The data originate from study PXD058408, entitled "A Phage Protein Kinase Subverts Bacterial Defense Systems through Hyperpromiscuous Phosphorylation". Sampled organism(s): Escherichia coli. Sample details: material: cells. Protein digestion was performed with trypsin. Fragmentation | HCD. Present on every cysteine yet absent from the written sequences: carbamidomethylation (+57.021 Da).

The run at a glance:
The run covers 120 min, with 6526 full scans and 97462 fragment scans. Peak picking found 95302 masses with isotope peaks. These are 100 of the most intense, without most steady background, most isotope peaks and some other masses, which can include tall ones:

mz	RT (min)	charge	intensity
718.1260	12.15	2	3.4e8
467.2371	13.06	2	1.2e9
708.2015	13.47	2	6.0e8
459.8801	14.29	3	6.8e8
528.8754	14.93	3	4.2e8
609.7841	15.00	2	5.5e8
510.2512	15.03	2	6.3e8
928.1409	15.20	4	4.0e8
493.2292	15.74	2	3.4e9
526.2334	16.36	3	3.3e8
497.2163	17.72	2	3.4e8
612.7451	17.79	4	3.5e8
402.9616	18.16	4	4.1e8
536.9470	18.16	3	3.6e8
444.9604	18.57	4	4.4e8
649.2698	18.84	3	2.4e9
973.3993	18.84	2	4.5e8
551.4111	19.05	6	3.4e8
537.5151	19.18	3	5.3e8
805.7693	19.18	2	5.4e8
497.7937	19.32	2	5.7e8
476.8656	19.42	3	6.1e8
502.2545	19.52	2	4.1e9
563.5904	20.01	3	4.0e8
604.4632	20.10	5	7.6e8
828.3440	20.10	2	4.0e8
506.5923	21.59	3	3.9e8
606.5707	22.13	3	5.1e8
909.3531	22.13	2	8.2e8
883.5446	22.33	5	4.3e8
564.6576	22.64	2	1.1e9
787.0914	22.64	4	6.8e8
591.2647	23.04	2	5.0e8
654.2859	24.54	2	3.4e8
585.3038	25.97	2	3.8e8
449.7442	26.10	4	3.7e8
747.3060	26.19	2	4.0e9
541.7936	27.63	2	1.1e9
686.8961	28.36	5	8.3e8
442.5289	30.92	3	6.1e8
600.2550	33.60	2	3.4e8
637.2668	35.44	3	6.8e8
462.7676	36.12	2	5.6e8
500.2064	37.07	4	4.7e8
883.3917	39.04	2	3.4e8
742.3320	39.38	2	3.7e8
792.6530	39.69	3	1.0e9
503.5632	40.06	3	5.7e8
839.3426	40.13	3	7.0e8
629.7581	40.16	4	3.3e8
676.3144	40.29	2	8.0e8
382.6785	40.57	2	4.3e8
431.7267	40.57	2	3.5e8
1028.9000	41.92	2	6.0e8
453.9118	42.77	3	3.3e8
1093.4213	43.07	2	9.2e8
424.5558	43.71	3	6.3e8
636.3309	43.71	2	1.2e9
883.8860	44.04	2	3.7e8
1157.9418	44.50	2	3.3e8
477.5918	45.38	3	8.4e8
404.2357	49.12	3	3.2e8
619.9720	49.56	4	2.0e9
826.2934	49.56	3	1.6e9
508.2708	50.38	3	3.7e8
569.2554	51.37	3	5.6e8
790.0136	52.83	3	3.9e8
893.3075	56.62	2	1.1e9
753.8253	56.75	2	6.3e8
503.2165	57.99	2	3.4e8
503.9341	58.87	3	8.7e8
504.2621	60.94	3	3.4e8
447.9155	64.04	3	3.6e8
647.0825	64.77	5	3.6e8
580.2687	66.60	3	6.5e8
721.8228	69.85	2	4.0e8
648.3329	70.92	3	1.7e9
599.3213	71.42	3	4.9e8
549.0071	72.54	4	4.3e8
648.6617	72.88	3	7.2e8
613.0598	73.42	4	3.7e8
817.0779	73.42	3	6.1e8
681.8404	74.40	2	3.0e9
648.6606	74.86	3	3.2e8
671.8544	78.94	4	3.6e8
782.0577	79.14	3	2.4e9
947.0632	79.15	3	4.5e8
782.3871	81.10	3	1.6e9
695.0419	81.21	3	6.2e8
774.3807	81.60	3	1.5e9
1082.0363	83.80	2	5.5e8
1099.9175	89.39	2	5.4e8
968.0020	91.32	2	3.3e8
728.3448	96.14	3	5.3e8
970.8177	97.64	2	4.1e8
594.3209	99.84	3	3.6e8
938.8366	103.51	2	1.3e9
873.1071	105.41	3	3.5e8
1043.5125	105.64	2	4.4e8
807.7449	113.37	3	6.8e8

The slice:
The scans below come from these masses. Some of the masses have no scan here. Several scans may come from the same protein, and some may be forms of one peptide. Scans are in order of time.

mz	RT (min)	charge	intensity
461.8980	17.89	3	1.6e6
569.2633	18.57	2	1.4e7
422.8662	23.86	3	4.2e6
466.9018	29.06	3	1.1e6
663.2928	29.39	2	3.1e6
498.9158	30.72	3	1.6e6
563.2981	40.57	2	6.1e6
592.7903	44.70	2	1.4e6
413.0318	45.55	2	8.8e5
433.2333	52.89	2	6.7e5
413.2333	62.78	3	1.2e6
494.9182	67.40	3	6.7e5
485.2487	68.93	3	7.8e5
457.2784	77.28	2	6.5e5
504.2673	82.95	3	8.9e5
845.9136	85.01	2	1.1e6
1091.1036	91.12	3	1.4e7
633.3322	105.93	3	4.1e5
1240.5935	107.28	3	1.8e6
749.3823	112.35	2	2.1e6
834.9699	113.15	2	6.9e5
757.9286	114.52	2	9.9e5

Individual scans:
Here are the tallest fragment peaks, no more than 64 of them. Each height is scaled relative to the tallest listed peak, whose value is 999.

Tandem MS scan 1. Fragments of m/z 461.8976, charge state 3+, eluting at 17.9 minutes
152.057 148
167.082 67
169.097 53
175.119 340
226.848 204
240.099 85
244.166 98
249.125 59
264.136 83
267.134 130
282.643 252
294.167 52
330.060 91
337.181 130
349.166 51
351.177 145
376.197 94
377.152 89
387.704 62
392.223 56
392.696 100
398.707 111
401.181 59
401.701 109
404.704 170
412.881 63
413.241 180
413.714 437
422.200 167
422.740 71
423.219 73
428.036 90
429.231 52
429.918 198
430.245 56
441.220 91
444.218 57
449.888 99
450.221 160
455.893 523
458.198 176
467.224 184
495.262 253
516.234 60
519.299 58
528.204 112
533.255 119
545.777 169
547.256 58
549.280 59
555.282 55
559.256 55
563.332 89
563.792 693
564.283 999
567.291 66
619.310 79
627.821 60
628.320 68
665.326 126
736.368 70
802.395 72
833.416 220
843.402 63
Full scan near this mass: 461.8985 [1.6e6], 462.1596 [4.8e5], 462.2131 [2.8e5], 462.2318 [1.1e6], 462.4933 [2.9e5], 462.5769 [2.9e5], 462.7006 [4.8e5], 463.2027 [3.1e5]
Shortlist:
* EQHRPATPYER (prob. 99%)
Protein: Nitrite reductase (NADH) large subunit (nirB, P08201)
Labelled peaks: {"y1+": 175.119, "y3+": 467.224, "y4+": 564.283, "y4++": 282.643, "y5+": 665.326, "y6+": 736.368, "y7+": 833.416, "y8++": 495.262, "y9++": 563.792, "y9+++": 376.197, "y10++": 627.821, "y4-NH3+": 547.256, "y9-NH3++": 555.282, "y10-NH3++": 619.310, "b2-H2O+": 240.099, "b4-H2O+": 533.255, "b4-H2O++": 267.134, "b6-H2O++": 351.177, "b7-H2O+": 802.395, "b7-H2O++": 401.701, "precursor-H2O+++": 455.893, "internal-PA": 169.097, "internal-HR": 294.167, "y10++ M+1": 628.320}

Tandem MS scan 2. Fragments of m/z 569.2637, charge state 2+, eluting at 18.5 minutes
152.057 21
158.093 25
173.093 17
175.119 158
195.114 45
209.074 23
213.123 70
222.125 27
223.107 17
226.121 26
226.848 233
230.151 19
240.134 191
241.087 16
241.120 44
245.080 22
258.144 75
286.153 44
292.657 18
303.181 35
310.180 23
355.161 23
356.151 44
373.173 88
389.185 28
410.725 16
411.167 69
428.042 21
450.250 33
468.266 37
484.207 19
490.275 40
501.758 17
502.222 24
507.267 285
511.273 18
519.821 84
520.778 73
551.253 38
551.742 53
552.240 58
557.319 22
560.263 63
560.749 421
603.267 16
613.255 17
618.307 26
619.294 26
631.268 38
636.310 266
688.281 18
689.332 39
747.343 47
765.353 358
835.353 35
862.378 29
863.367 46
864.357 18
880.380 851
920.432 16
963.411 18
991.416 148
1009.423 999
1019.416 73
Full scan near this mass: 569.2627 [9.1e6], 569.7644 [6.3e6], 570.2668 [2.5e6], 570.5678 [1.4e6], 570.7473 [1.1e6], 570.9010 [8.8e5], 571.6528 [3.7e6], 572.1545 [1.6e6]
Shortlist:
* KEDEEGFQR (prob. 99%)
Protein: Uncharacterized protein YehS (yehS, P33355)
Labelled peaks: {"y1+": 175.119, "y2+": 303.181, "y3+": 450.250, "y4+": 507.267, "y5+": 636.310, "y6+": 765.353, "y7+": 880.380, "y8+": 1009.423, "b2+": 258.144, "b3+": 373.173, "b4+": 502.222, "b5+": 631.268, "b6+": 688.281, "b7+": 835.353, "b8+": 963.411, "y1-NH3+": 158.093, "y2-NH3+": 286.153, "y5-H2O+": 618.307, "y5-NH3+": 619.294, "y6-H2O+": 747.343, "y7-H2O+": 862.378, "y7-NH3+": 863.367, "y8-H2O+": 991.416, "b2-H2O+": 240.134, "b2-NH3+": 241.120, "b3-H2O+": 355.161, "b3-NH3+": 356.151, "b4-H2O+": 484.207, "b5-H2O+": 613.255, "a2+": 230.151, "a5+": 603.267, "precursor-H2O++": 560.263, "precursor-NH3++": 560.749, "internal-ED": 245.080}

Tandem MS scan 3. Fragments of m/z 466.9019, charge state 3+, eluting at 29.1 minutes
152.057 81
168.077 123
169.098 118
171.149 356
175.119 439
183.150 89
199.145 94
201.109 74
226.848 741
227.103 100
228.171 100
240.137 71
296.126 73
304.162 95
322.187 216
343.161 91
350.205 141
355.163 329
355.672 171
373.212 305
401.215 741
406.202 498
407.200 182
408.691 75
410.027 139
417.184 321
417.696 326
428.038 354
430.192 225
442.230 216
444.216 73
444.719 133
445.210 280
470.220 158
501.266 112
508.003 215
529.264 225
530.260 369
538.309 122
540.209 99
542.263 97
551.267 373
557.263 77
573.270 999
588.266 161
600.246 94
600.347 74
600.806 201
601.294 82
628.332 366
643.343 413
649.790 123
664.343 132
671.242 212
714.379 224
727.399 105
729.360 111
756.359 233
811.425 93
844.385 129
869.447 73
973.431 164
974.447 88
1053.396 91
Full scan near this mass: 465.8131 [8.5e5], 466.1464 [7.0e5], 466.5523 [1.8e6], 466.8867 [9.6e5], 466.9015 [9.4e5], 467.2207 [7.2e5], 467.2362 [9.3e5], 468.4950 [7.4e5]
Shortlist:
* GKDESAPALEPER (prob. 99%)
Protein: Uncharacterized protein YehS (yehS, P33355)
Labelled peaks: {"y1+": 175.119, "y2+": 304.162, "y3+": 401.215, "y3++": 201.109, "y4+": 530.260, "y5+": 643.343, "y6+": 714.379, "y7+": 811.425, "b4+": 430.192, "b6+": 588.266, "b7++": 343.161, "b8+": 756.359, "b9+": 869.447, "b2-NH3+": 169.098, "internal-APA": 240.137}

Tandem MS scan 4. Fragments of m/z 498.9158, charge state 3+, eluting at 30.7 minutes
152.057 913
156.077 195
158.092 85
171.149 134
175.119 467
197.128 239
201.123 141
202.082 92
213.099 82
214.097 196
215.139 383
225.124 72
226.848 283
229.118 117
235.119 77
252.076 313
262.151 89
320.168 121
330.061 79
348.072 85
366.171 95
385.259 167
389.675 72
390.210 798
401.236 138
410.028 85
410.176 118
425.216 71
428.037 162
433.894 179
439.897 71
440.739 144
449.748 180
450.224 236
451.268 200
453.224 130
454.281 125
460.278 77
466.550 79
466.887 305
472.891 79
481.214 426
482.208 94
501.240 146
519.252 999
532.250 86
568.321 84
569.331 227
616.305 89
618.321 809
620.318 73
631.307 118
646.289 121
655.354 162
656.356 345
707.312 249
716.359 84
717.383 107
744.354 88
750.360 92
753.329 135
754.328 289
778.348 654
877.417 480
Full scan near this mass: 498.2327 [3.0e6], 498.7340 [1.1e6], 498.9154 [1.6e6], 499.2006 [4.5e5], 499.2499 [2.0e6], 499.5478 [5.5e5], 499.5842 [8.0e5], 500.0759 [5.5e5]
Shortlist:
* ANSHAPEAVVEGASR (prob. 99%)
Protein: Tol-Pal system protein TolQ (tolQ, P0ABV0)
Labelled peaks: {"y1+": 175.119, "y2+": 262.151, "y4+": 390.210, "y5+": 519.252, "y6+": 618.321, "y7+": 717.383, "b4+": 410.176, "b5+": 481.214, "b7+": 707.312, "b8+": 778.348, "b8++": 389.675, "b9+": 877.417, "y5-H2O+": 501.240, "a2+": 158.092, "a5+": 453.224, "internal-VE-CO": 201.123, "internal-NS": 202.082, "internal-VE": 229.118}

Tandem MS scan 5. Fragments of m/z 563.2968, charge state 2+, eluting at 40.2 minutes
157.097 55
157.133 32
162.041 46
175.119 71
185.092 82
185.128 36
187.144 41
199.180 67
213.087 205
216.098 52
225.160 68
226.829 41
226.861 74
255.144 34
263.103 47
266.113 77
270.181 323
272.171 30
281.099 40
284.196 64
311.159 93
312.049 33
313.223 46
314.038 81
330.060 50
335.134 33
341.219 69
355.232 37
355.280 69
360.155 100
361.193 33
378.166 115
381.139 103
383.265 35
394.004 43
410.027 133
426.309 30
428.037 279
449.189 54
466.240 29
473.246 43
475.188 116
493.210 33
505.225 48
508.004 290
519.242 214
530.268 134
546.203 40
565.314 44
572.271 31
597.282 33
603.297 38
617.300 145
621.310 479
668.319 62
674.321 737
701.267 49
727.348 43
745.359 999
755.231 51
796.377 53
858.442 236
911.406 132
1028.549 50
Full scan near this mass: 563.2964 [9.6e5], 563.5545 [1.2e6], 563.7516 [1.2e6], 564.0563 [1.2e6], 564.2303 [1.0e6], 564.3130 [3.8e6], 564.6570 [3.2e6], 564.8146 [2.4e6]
Shortlist:
* IVGQYFGWR (prob. 85%)
Protein: Probable sugar efflux transporter (sotB, P58529)
Labelled peaks: {"y1+": 175.119, "y2+": 361.193, "b3+": 270.181}

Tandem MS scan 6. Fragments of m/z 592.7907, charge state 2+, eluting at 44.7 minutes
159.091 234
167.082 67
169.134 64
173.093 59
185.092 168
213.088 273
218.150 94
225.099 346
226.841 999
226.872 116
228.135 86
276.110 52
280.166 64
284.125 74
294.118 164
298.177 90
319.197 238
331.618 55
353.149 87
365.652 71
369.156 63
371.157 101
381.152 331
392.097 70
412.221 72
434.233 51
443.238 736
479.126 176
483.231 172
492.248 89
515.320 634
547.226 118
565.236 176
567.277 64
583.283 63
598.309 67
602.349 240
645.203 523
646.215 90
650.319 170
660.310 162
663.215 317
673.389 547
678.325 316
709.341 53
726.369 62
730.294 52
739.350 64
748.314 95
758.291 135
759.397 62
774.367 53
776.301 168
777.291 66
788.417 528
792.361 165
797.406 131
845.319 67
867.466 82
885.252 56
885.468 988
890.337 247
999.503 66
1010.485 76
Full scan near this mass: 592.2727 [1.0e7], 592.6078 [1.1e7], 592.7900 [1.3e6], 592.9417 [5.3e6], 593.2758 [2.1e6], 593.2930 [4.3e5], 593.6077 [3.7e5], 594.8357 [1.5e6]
Shortlist:
* DPNVQMVPER (prob. 55%)
* EAWAQWQHK at M+1 (prob. 20%)
Different peptides fit this precursor.
Protein: Nitrite reductase (NADH) large subunit (nirB, P08201), if the peptide is right
Labelled peaks (first sequence): {"y6+": 759.397, "b2+": 213.088, "a2+": 185.092}

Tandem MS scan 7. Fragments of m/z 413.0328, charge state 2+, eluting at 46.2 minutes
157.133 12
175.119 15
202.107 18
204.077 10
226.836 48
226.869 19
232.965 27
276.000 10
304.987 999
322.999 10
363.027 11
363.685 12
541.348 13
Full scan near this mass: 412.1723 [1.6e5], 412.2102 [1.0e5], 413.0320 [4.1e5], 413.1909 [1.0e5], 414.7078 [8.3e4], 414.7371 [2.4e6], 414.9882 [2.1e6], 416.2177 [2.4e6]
Shortlist: unknown

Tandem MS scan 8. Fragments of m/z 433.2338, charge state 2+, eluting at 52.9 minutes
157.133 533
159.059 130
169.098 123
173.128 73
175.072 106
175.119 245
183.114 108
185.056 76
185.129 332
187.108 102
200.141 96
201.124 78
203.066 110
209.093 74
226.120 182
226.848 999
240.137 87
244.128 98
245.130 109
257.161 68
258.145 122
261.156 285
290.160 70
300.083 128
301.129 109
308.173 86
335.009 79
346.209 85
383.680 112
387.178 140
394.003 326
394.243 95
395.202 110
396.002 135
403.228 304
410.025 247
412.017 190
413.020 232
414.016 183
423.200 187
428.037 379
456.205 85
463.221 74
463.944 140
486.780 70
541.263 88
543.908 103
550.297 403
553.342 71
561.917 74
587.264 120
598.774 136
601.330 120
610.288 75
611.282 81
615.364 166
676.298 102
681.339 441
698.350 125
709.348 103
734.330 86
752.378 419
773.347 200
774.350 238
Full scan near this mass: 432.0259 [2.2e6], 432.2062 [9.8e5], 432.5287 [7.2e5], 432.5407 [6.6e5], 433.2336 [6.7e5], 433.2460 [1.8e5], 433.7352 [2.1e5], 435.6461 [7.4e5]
Shortlist:
* LAMFGAQK (prob. 99%)
Protein: Nitrite reductase (NADH) large subunit (nirB, P08201)
Labelled peaks: {"y3+": 346.209, "y4+": 403.228, "y5+": 550.297, "y6+": 681.339, "y7+": 752.378, "b2+": 185.129, "y2-H2O+": 257.161, "y2-NH3+": 258.145, "a2+": 157.133}

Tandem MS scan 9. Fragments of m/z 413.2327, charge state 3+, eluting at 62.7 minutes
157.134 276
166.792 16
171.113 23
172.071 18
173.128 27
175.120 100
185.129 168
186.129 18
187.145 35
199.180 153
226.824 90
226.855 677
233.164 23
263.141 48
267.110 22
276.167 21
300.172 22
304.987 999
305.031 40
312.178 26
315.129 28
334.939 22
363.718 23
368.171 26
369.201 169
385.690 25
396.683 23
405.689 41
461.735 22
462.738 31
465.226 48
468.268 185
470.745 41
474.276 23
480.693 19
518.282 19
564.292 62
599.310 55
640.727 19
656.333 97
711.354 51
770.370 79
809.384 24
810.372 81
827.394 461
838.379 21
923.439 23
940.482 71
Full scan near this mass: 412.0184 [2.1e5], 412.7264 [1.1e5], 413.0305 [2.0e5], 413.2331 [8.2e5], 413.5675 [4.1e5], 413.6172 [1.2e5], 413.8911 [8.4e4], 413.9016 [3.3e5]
Shortlist:
* LAIIGNGMVGHR (prob. 99%)
Protein: Nitrite reductase (NADH) large subunit (nirB, P08201)
Labelled peaks: {"y1+": 175.120, "y2+": 312.178, "y3+": 369.201, "y4+": 468.268, "y5+": 599.310, "y6+": 656.333, "y7+": 770.370, "y7++": 385.690, "y8+": 827.394, "y9+": 940.482, "y9++": 470.745, "b2+": 185.129, "y8-NH3+": 810.372, "y8-NH3++": 405.689, "a2+": 157.134, "internal-IG": 171.113, "internal-GN": 172.071}

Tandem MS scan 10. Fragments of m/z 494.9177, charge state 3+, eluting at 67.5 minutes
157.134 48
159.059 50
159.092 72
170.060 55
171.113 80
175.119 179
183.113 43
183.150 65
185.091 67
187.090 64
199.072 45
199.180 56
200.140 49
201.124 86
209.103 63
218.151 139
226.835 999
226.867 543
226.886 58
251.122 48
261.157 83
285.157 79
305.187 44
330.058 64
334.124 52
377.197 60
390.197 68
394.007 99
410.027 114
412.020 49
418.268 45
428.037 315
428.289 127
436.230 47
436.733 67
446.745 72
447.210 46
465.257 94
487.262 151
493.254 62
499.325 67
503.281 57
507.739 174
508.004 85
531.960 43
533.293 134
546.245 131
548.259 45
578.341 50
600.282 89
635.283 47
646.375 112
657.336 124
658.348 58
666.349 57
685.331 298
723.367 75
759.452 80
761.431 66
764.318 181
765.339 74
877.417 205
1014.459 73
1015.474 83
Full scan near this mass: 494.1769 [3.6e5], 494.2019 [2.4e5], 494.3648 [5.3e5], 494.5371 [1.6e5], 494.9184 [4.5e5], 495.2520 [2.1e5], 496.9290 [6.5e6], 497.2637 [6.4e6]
Shortlist:
* LGLNAHLEEEMAR (prob. 99%)
Protein: Nitrite reductase (NADH) large subunit (nirB, P08201)
Labelled peaks: {"y1+": 175.119, "y3+": 377.197, "y5+": 635.283, "y6+": 764.318, "y7+": 877.417, "y8+": 1014.459, "y8++": 507.739, "y10++": 600.282, "y12++": 685.331, "b2+": 171.113}

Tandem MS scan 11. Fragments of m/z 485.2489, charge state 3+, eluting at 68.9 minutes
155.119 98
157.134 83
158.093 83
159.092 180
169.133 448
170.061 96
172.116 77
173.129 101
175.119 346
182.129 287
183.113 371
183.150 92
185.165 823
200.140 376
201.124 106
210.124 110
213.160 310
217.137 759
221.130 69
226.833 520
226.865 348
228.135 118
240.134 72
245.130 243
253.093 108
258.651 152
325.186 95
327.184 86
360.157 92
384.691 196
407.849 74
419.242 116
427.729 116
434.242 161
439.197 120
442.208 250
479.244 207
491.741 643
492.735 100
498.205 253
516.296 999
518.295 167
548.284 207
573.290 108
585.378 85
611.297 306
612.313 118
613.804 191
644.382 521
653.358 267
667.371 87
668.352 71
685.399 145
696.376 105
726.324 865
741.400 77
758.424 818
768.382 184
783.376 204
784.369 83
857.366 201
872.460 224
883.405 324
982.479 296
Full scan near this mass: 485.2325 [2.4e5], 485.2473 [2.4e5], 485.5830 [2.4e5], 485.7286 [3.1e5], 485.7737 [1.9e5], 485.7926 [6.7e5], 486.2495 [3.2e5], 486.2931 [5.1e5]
Shortlist:
* QVMIVDDHPLMR (prob. 99%)
Protein: Nitrate/nitrite response regulator protein NarP (narP, P31802)
Labelled peaks: {"y1+": 175.119, "y3+": 419.242, "y3++": 210.124, "y4+": 516.296, "y4++": 258.651, "y5+": 653.358, "y5++": 327.184, "y6+": 768.382, "y6++": 384.691, "y7+": 883.405, "y7++": 442.208, "y8+": 982.479, "y8++": 491.741, "y9++": 548.284, "y10++": 613.804, "b2+": 228.135, "y1-NH3+": 158.093, "b7-H2O+": 783.376, "a2+": 200.140, "precursor-H2O+++": 479.244}

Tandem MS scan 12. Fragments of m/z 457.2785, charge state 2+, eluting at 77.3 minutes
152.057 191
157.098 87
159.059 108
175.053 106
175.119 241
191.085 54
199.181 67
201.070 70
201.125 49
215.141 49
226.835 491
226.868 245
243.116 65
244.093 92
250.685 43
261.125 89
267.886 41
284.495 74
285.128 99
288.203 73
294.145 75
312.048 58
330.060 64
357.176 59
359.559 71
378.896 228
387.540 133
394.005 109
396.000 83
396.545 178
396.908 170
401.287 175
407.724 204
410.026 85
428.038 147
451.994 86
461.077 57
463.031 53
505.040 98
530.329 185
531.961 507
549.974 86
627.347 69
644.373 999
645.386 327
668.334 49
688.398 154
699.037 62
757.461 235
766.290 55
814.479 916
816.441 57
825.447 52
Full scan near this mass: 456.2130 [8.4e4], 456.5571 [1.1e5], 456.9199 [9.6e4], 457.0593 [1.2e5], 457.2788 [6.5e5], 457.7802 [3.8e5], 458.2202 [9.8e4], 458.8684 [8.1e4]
Shortlist:
* VGINELLR (prob. 99%)
Protein: 2,3,4,5-tetrahydropyridine-2,6-dicarboxylate N-succinyltransferase (dapD, P0A9D8)
Labelled peaks: {"y1+": 175.119, "y2+": 288.203, "y3+": 401.287, "y4+": 530.329, "y5+": 644.373, "y6+": 757.461, "y7+": 814.479, "b2+": 157.098, "y5-NH3+": 627.347, "internal-INE": 357.176}

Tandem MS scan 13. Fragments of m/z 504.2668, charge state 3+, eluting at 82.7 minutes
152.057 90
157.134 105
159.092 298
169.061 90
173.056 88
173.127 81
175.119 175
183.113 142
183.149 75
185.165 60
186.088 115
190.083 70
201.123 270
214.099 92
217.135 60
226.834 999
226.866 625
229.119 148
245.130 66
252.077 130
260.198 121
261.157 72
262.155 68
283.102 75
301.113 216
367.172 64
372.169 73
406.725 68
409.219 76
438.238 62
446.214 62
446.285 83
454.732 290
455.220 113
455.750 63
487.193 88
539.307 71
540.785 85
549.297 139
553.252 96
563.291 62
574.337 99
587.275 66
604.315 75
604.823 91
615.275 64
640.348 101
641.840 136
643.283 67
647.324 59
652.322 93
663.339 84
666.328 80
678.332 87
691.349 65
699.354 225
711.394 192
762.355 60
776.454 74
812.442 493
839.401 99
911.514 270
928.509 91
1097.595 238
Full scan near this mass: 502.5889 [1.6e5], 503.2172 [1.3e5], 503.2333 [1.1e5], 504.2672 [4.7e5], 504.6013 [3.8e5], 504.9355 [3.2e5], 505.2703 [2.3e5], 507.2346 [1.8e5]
Shortlist:
* IDGQWVTHQWLK (prob. 99%)
Protein: 2,3,4,5-tetrahydropyridine-2,6-dicarboxylate N-succinyltransferase (dapD, P0A9D8)
Labelled peaks: {"y2+": 260.198, "y4+": 574.337, "y5+": 711.394, "y6+": 812.442, "y6++": 406.725, "y7+": 911.514, "y8+": 1097.595, "y8++": 549.297, "y9+++": 409.219, "y10++": 641.840, "b2+": 229.119, "b6+": 699.354, "y8-NH3++": 540.785, "y9-NH3++": 604.823, "a2+": 201.123, "internal-DGQ": 301.113, "internal-THQ": 367.172, "internal-GQW": 372.169, "internal-DGQW": 487.193, "internal-THQW": 553.252, "imm W": 159.092}

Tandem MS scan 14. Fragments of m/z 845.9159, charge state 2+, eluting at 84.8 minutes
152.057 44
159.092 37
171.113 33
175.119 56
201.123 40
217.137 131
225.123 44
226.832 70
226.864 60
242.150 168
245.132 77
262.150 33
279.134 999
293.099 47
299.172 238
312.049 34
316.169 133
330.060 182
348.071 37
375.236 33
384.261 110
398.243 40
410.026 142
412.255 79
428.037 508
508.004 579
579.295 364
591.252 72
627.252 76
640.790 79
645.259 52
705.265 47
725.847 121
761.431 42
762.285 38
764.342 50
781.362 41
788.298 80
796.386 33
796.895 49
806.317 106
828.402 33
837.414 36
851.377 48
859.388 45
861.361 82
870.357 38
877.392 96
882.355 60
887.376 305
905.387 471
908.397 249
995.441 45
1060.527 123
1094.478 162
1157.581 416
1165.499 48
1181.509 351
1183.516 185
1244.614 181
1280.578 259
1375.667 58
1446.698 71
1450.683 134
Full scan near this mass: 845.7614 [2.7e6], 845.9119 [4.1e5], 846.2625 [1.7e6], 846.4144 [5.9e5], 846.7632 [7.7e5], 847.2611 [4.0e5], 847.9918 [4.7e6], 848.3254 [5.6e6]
Shortlist:
* MIAMSPPSDLSADSIR (prob. 85%)
Protein: Glucose-6-phosphate 1-dehydrogenase (zwf, P0AC53)
Labelled peaks: {"y1+": 175.119, "y3+": 375.236, "y10+": 1060.527, "y11+": 1157.581, "y11++": 579.295, "y12+": 1244.614, "y14+": 1446.698, "b2+": 245.132, "b3+": 316.169, "a2+": 217.137}

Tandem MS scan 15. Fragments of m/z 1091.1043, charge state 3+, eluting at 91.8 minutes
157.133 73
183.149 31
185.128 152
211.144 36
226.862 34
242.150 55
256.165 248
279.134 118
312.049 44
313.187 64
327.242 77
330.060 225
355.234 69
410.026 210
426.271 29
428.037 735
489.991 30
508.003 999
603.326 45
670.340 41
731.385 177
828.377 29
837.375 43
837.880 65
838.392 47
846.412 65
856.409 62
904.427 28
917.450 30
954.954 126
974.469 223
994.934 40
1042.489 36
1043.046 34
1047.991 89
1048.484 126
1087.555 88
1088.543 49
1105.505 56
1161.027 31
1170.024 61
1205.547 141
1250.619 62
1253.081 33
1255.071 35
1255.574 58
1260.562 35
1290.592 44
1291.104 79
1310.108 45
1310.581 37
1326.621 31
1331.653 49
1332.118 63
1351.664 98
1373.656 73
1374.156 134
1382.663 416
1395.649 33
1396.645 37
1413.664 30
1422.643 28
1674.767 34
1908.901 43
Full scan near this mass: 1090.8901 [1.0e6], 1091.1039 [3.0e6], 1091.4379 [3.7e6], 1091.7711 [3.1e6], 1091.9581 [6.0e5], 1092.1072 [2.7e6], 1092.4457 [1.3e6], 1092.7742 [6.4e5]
Shortlist: unknown

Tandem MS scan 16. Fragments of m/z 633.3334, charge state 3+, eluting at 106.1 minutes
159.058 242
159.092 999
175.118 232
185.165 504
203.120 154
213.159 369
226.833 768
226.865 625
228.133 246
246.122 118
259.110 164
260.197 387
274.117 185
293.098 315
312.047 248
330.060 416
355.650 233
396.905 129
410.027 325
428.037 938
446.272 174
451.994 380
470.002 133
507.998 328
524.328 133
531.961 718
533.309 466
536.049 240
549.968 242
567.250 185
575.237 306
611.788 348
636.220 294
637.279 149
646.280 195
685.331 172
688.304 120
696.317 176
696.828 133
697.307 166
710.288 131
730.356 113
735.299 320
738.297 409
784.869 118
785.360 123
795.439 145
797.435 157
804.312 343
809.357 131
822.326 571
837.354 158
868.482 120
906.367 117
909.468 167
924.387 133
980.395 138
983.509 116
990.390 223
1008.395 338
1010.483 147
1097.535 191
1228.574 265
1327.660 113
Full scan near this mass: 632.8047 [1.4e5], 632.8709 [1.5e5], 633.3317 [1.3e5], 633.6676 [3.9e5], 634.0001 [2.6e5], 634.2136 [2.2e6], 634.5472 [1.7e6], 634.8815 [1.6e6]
Shortlist:
* VLVQMVMNDASWHLVR (prob. 98%)
Protein: Transcription termination/antitermination protein NusG (nusG, P0AFG1)
Labelled peaks: {"y1+": 175.118, "y4+": 524.328, "y6+": 797.435, "y7+": 868.482, "y8+": 983.509, "y9+": 1097.535, "y10+": 1228.574, "y11+": 1327.660, "b2+": 213.159, "y13-H2O++": 784.869, "y13-NH3++": 785.360, "a2+": 185.165, "imm W": 159.092}

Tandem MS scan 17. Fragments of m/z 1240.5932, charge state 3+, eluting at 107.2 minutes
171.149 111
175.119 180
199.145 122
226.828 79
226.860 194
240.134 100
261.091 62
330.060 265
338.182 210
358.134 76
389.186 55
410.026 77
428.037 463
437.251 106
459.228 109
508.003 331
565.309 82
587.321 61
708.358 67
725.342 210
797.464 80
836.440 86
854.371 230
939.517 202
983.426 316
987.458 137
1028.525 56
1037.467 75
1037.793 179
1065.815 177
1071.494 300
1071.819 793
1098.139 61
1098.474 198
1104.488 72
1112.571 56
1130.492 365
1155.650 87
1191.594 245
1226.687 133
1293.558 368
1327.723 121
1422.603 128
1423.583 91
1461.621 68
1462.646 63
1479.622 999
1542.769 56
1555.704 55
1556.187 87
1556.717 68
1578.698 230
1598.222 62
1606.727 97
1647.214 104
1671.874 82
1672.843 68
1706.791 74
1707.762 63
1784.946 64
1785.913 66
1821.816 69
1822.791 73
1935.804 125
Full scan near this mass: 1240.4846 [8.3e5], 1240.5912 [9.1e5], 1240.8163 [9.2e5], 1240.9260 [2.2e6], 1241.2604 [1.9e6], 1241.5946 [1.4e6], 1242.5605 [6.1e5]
Shortlist:
* VVMEKPLGTSLATSQEINDQVGEYFEECQVYR (prob. 99%)
Protein: Glucose-6-phosphate 1-dehydrogenase (zwf, P0AC53)
Labelled peaks: {"y1+": 175.119, "y2+": 338.182, "y3+": 437.251, "y4+": 565.309, "y5+": 725.342, "y6+": 854.371, "y7+": 983.426, "y8+": 1130.492, "y9+": 1293.558, "y10+": 1422.603, "y11+": 1479.622, "y12+": 1578.698, "y15+": 1935.804, "b2+": 199.145, "b4+": 459.228, "b5+": 587.321, "b7+": 797.464, "b11+": 1155.650, "b12+": 1226.687, "b13+": 1327.723, "b16+": 1671.874, "b16++": 836.440, "b17+": 1784.946, "y11-H2O+": 1461.621, "b21-NH3++": 1112.571, "a2+": 171.149, "internal-ME": 261.091, "internal-NDQ": 358.134, "internal-MEK": 389.186}

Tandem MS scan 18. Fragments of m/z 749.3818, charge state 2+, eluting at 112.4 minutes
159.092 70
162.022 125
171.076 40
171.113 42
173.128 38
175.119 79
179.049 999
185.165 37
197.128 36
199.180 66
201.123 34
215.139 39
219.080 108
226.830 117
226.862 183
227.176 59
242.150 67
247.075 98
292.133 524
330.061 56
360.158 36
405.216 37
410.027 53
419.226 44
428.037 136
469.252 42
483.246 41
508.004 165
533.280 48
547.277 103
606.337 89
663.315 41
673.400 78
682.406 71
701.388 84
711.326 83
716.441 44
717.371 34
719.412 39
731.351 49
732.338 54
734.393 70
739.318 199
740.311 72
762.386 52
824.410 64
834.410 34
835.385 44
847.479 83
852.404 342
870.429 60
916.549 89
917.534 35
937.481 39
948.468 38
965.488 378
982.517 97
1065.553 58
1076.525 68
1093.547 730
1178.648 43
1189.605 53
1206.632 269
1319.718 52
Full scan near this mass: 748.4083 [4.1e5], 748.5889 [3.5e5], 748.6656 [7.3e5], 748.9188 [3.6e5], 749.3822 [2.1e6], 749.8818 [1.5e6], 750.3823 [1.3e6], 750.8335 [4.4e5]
Shortlist:
* DMIQNHLLQILC (prob. 99%)
Protein: Glucose-6-phosphate 1-dehydrogenase (zwf, P0AC53)
Labelled peaks: {"y1+": 179.049, "y2+": 292.133, "y3+": 405.216, "y4+": 533.280, "b2+": 247.075, "b3+": 360.158, "b6+": 739.318, "b7+": 852.404, "b8+": 965.488, "b8++": 483.246, "b9+": 1093.547, "b9++": 547.277, "b10+": 1206.632, "b11+": 1319.718, "b8-NH3+": 948.468, "b9-NH3+": 1076.525, "b10-NH3+": 1189.605, "a2+": 219.080, "a6+": 711.326, "a7+": 824.410, "a9+": 1065.553, "internal-LL-CO": 199.180, "internal-LL": 227.176, "internal-IQ": 242.150}

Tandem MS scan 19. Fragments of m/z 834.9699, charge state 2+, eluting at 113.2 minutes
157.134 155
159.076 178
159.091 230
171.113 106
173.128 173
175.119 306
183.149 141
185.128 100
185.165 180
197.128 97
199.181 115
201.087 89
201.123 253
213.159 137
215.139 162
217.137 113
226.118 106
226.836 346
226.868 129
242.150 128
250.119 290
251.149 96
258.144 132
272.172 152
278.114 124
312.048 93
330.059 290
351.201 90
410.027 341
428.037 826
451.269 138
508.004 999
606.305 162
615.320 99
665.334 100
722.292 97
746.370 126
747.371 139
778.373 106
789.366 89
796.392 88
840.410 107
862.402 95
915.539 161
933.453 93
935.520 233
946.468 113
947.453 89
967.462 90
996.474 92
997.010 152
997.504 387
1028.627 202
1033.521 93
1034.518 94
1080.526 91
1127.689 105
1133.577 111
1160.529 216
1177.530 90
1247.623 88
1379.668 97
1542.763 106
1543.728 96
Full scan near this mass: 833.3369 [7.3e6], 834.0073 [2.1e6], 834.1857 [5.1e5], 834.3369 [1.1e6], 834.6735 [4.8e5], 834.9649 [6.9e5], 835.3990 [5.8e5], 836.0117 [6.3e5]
Shortlist:
* EAVNQVIALLDSGALR (prob. 90%)
Protein: 2,3,4,5-tetrahydropyridine-2,6-dicarboxylate N-succinyltransferase (dapD, P0A9D8)
Labelled peaks: {"y1+": 175.119, "y9+": 915.539, "y10+": 1028.627, "y11+": 1127.689, "b2+": 201.087}

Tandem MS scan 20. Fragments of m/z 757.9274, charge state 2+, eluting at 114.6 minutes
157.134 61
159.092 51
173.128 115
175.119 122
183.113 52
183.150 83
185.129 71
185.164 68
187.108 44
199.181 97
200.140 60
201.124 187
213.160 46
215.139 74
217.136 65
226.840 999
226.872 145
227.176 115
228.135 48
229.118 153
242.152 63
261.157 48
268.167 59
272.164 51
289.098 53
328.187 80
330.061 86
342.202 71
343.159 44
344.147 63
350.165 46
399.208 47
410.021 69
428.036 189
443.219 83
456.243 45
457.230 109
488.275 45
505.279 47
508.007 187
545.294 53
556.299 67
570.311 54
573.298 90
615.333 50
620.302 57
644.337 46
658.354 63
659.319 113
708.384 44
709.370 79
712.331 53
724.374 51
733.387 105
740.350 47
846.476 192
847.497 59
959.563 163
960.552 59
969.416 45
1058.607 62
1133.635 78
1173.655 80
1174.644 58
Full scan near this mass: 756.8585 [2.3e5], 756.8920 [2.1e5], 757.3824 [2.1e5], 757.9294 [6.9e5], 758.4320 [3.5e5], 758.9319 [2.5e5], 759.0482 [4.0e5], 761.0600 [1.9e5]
Shortlist:
* LDIDVILLDLNMK (prob. 99%)
Protein: Nitrate/nitrite response regulator protein NarP (narP, P31802)
Labelled peaks: {"y4+": 505.279, "y5+": 620.302, "y6+": 733.387, "y7+": 846.476, "y8+": 959.563, "y10+": 1173.655, "b2+": 229.118, "b3+": 342.202, "b4+": 457.230, "b5+": 556.299, "a2+": 201.124, "internal-IDV": 328.187, "internal-DLN": 343.159, "internal-DID": 344.147, "internal-LDLN": 456.243}

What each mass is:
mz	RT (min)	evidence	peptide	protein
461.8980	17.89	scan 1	EQHRPATPYER	nirB
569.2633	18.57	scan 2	KEDEEGFQR	yehS
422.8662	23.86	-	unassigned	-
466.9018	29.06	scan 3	GKDESAPALEPER	yehS
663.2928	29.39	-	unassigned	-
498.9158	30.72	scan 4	ANSHAPEAVVEGASR	tolQ
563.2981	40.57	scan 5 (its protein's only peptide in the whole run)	IVGQYFGWR	sotB (rests on one peptide)
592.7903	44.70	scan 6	DPNVQMVPER (uncertain)	nirB, if the peptide is right
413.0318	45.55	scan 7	unassigned	-
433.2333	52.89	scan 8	LAMFGAQK	nirB
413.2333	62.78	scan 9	LAIIGNGMVGHR	nirB
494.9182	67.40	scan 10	LGLNAHLEEEMAR	nirB
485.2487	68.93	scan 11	QVMIVDDHPLMR	narP
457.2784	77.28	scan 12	VGINELLR	dapD
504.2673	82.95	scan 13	IDGQWVTHQWLK	dapD
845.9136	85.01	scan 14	MIAMSPPSDLSADSIR	zwf
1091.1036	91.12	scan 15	unassigned	-
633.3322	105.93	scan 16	VLVQMVMNDASWHLVR	nusG
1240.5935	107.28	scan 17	VVMEKPLGTSLATSQEINDQVGEYFEECQVYR	zwf
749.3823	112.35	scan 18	DMIQNHLLQILC	zwf
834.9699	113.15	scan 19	EAVNQVIALLDSGALR	dapD
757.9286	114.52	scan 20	LDIDVILLDLNMK	narP

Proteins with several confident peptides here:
- Scans 1, 8, 9 and 10: 4 peptides of Nitrite reductase (NADH) large subunit (nirB, P08201). These scans cover residues 6-17, 603-610, 773-785 and 827-837 of its 847 residues. Scan 6 may belong here too.
- Scans 2 and 3: 2 peptides of Uncharacterized protein YehS (yehS, P33355). These scans cover residues 43-51 and 70-82 of its 156 residues.
- Scans 11 and 20: 2 peptides of Nitrate/nitrite response regulator protein NarP (narP, P31802). These scans cover residues 8-19 and 51-63 of its 215 residues.
- Scans 12, 13 and 19: 3 peptides of 2,3,4,5-tetrahydropyridine-2,6-dicarboxylate N-succinyltransferase (dapD, P0A9D8). These scans cover residues 29-44, 49-60 and 264-271 of its 274 residues.
- Scans 14, 17 and 18: 3 peptides of Glucose-6-phosphate 1-dehydrogenase (zwf, P0AC53). These scans cover residues 143-174 and 234-261 of its 491 residues.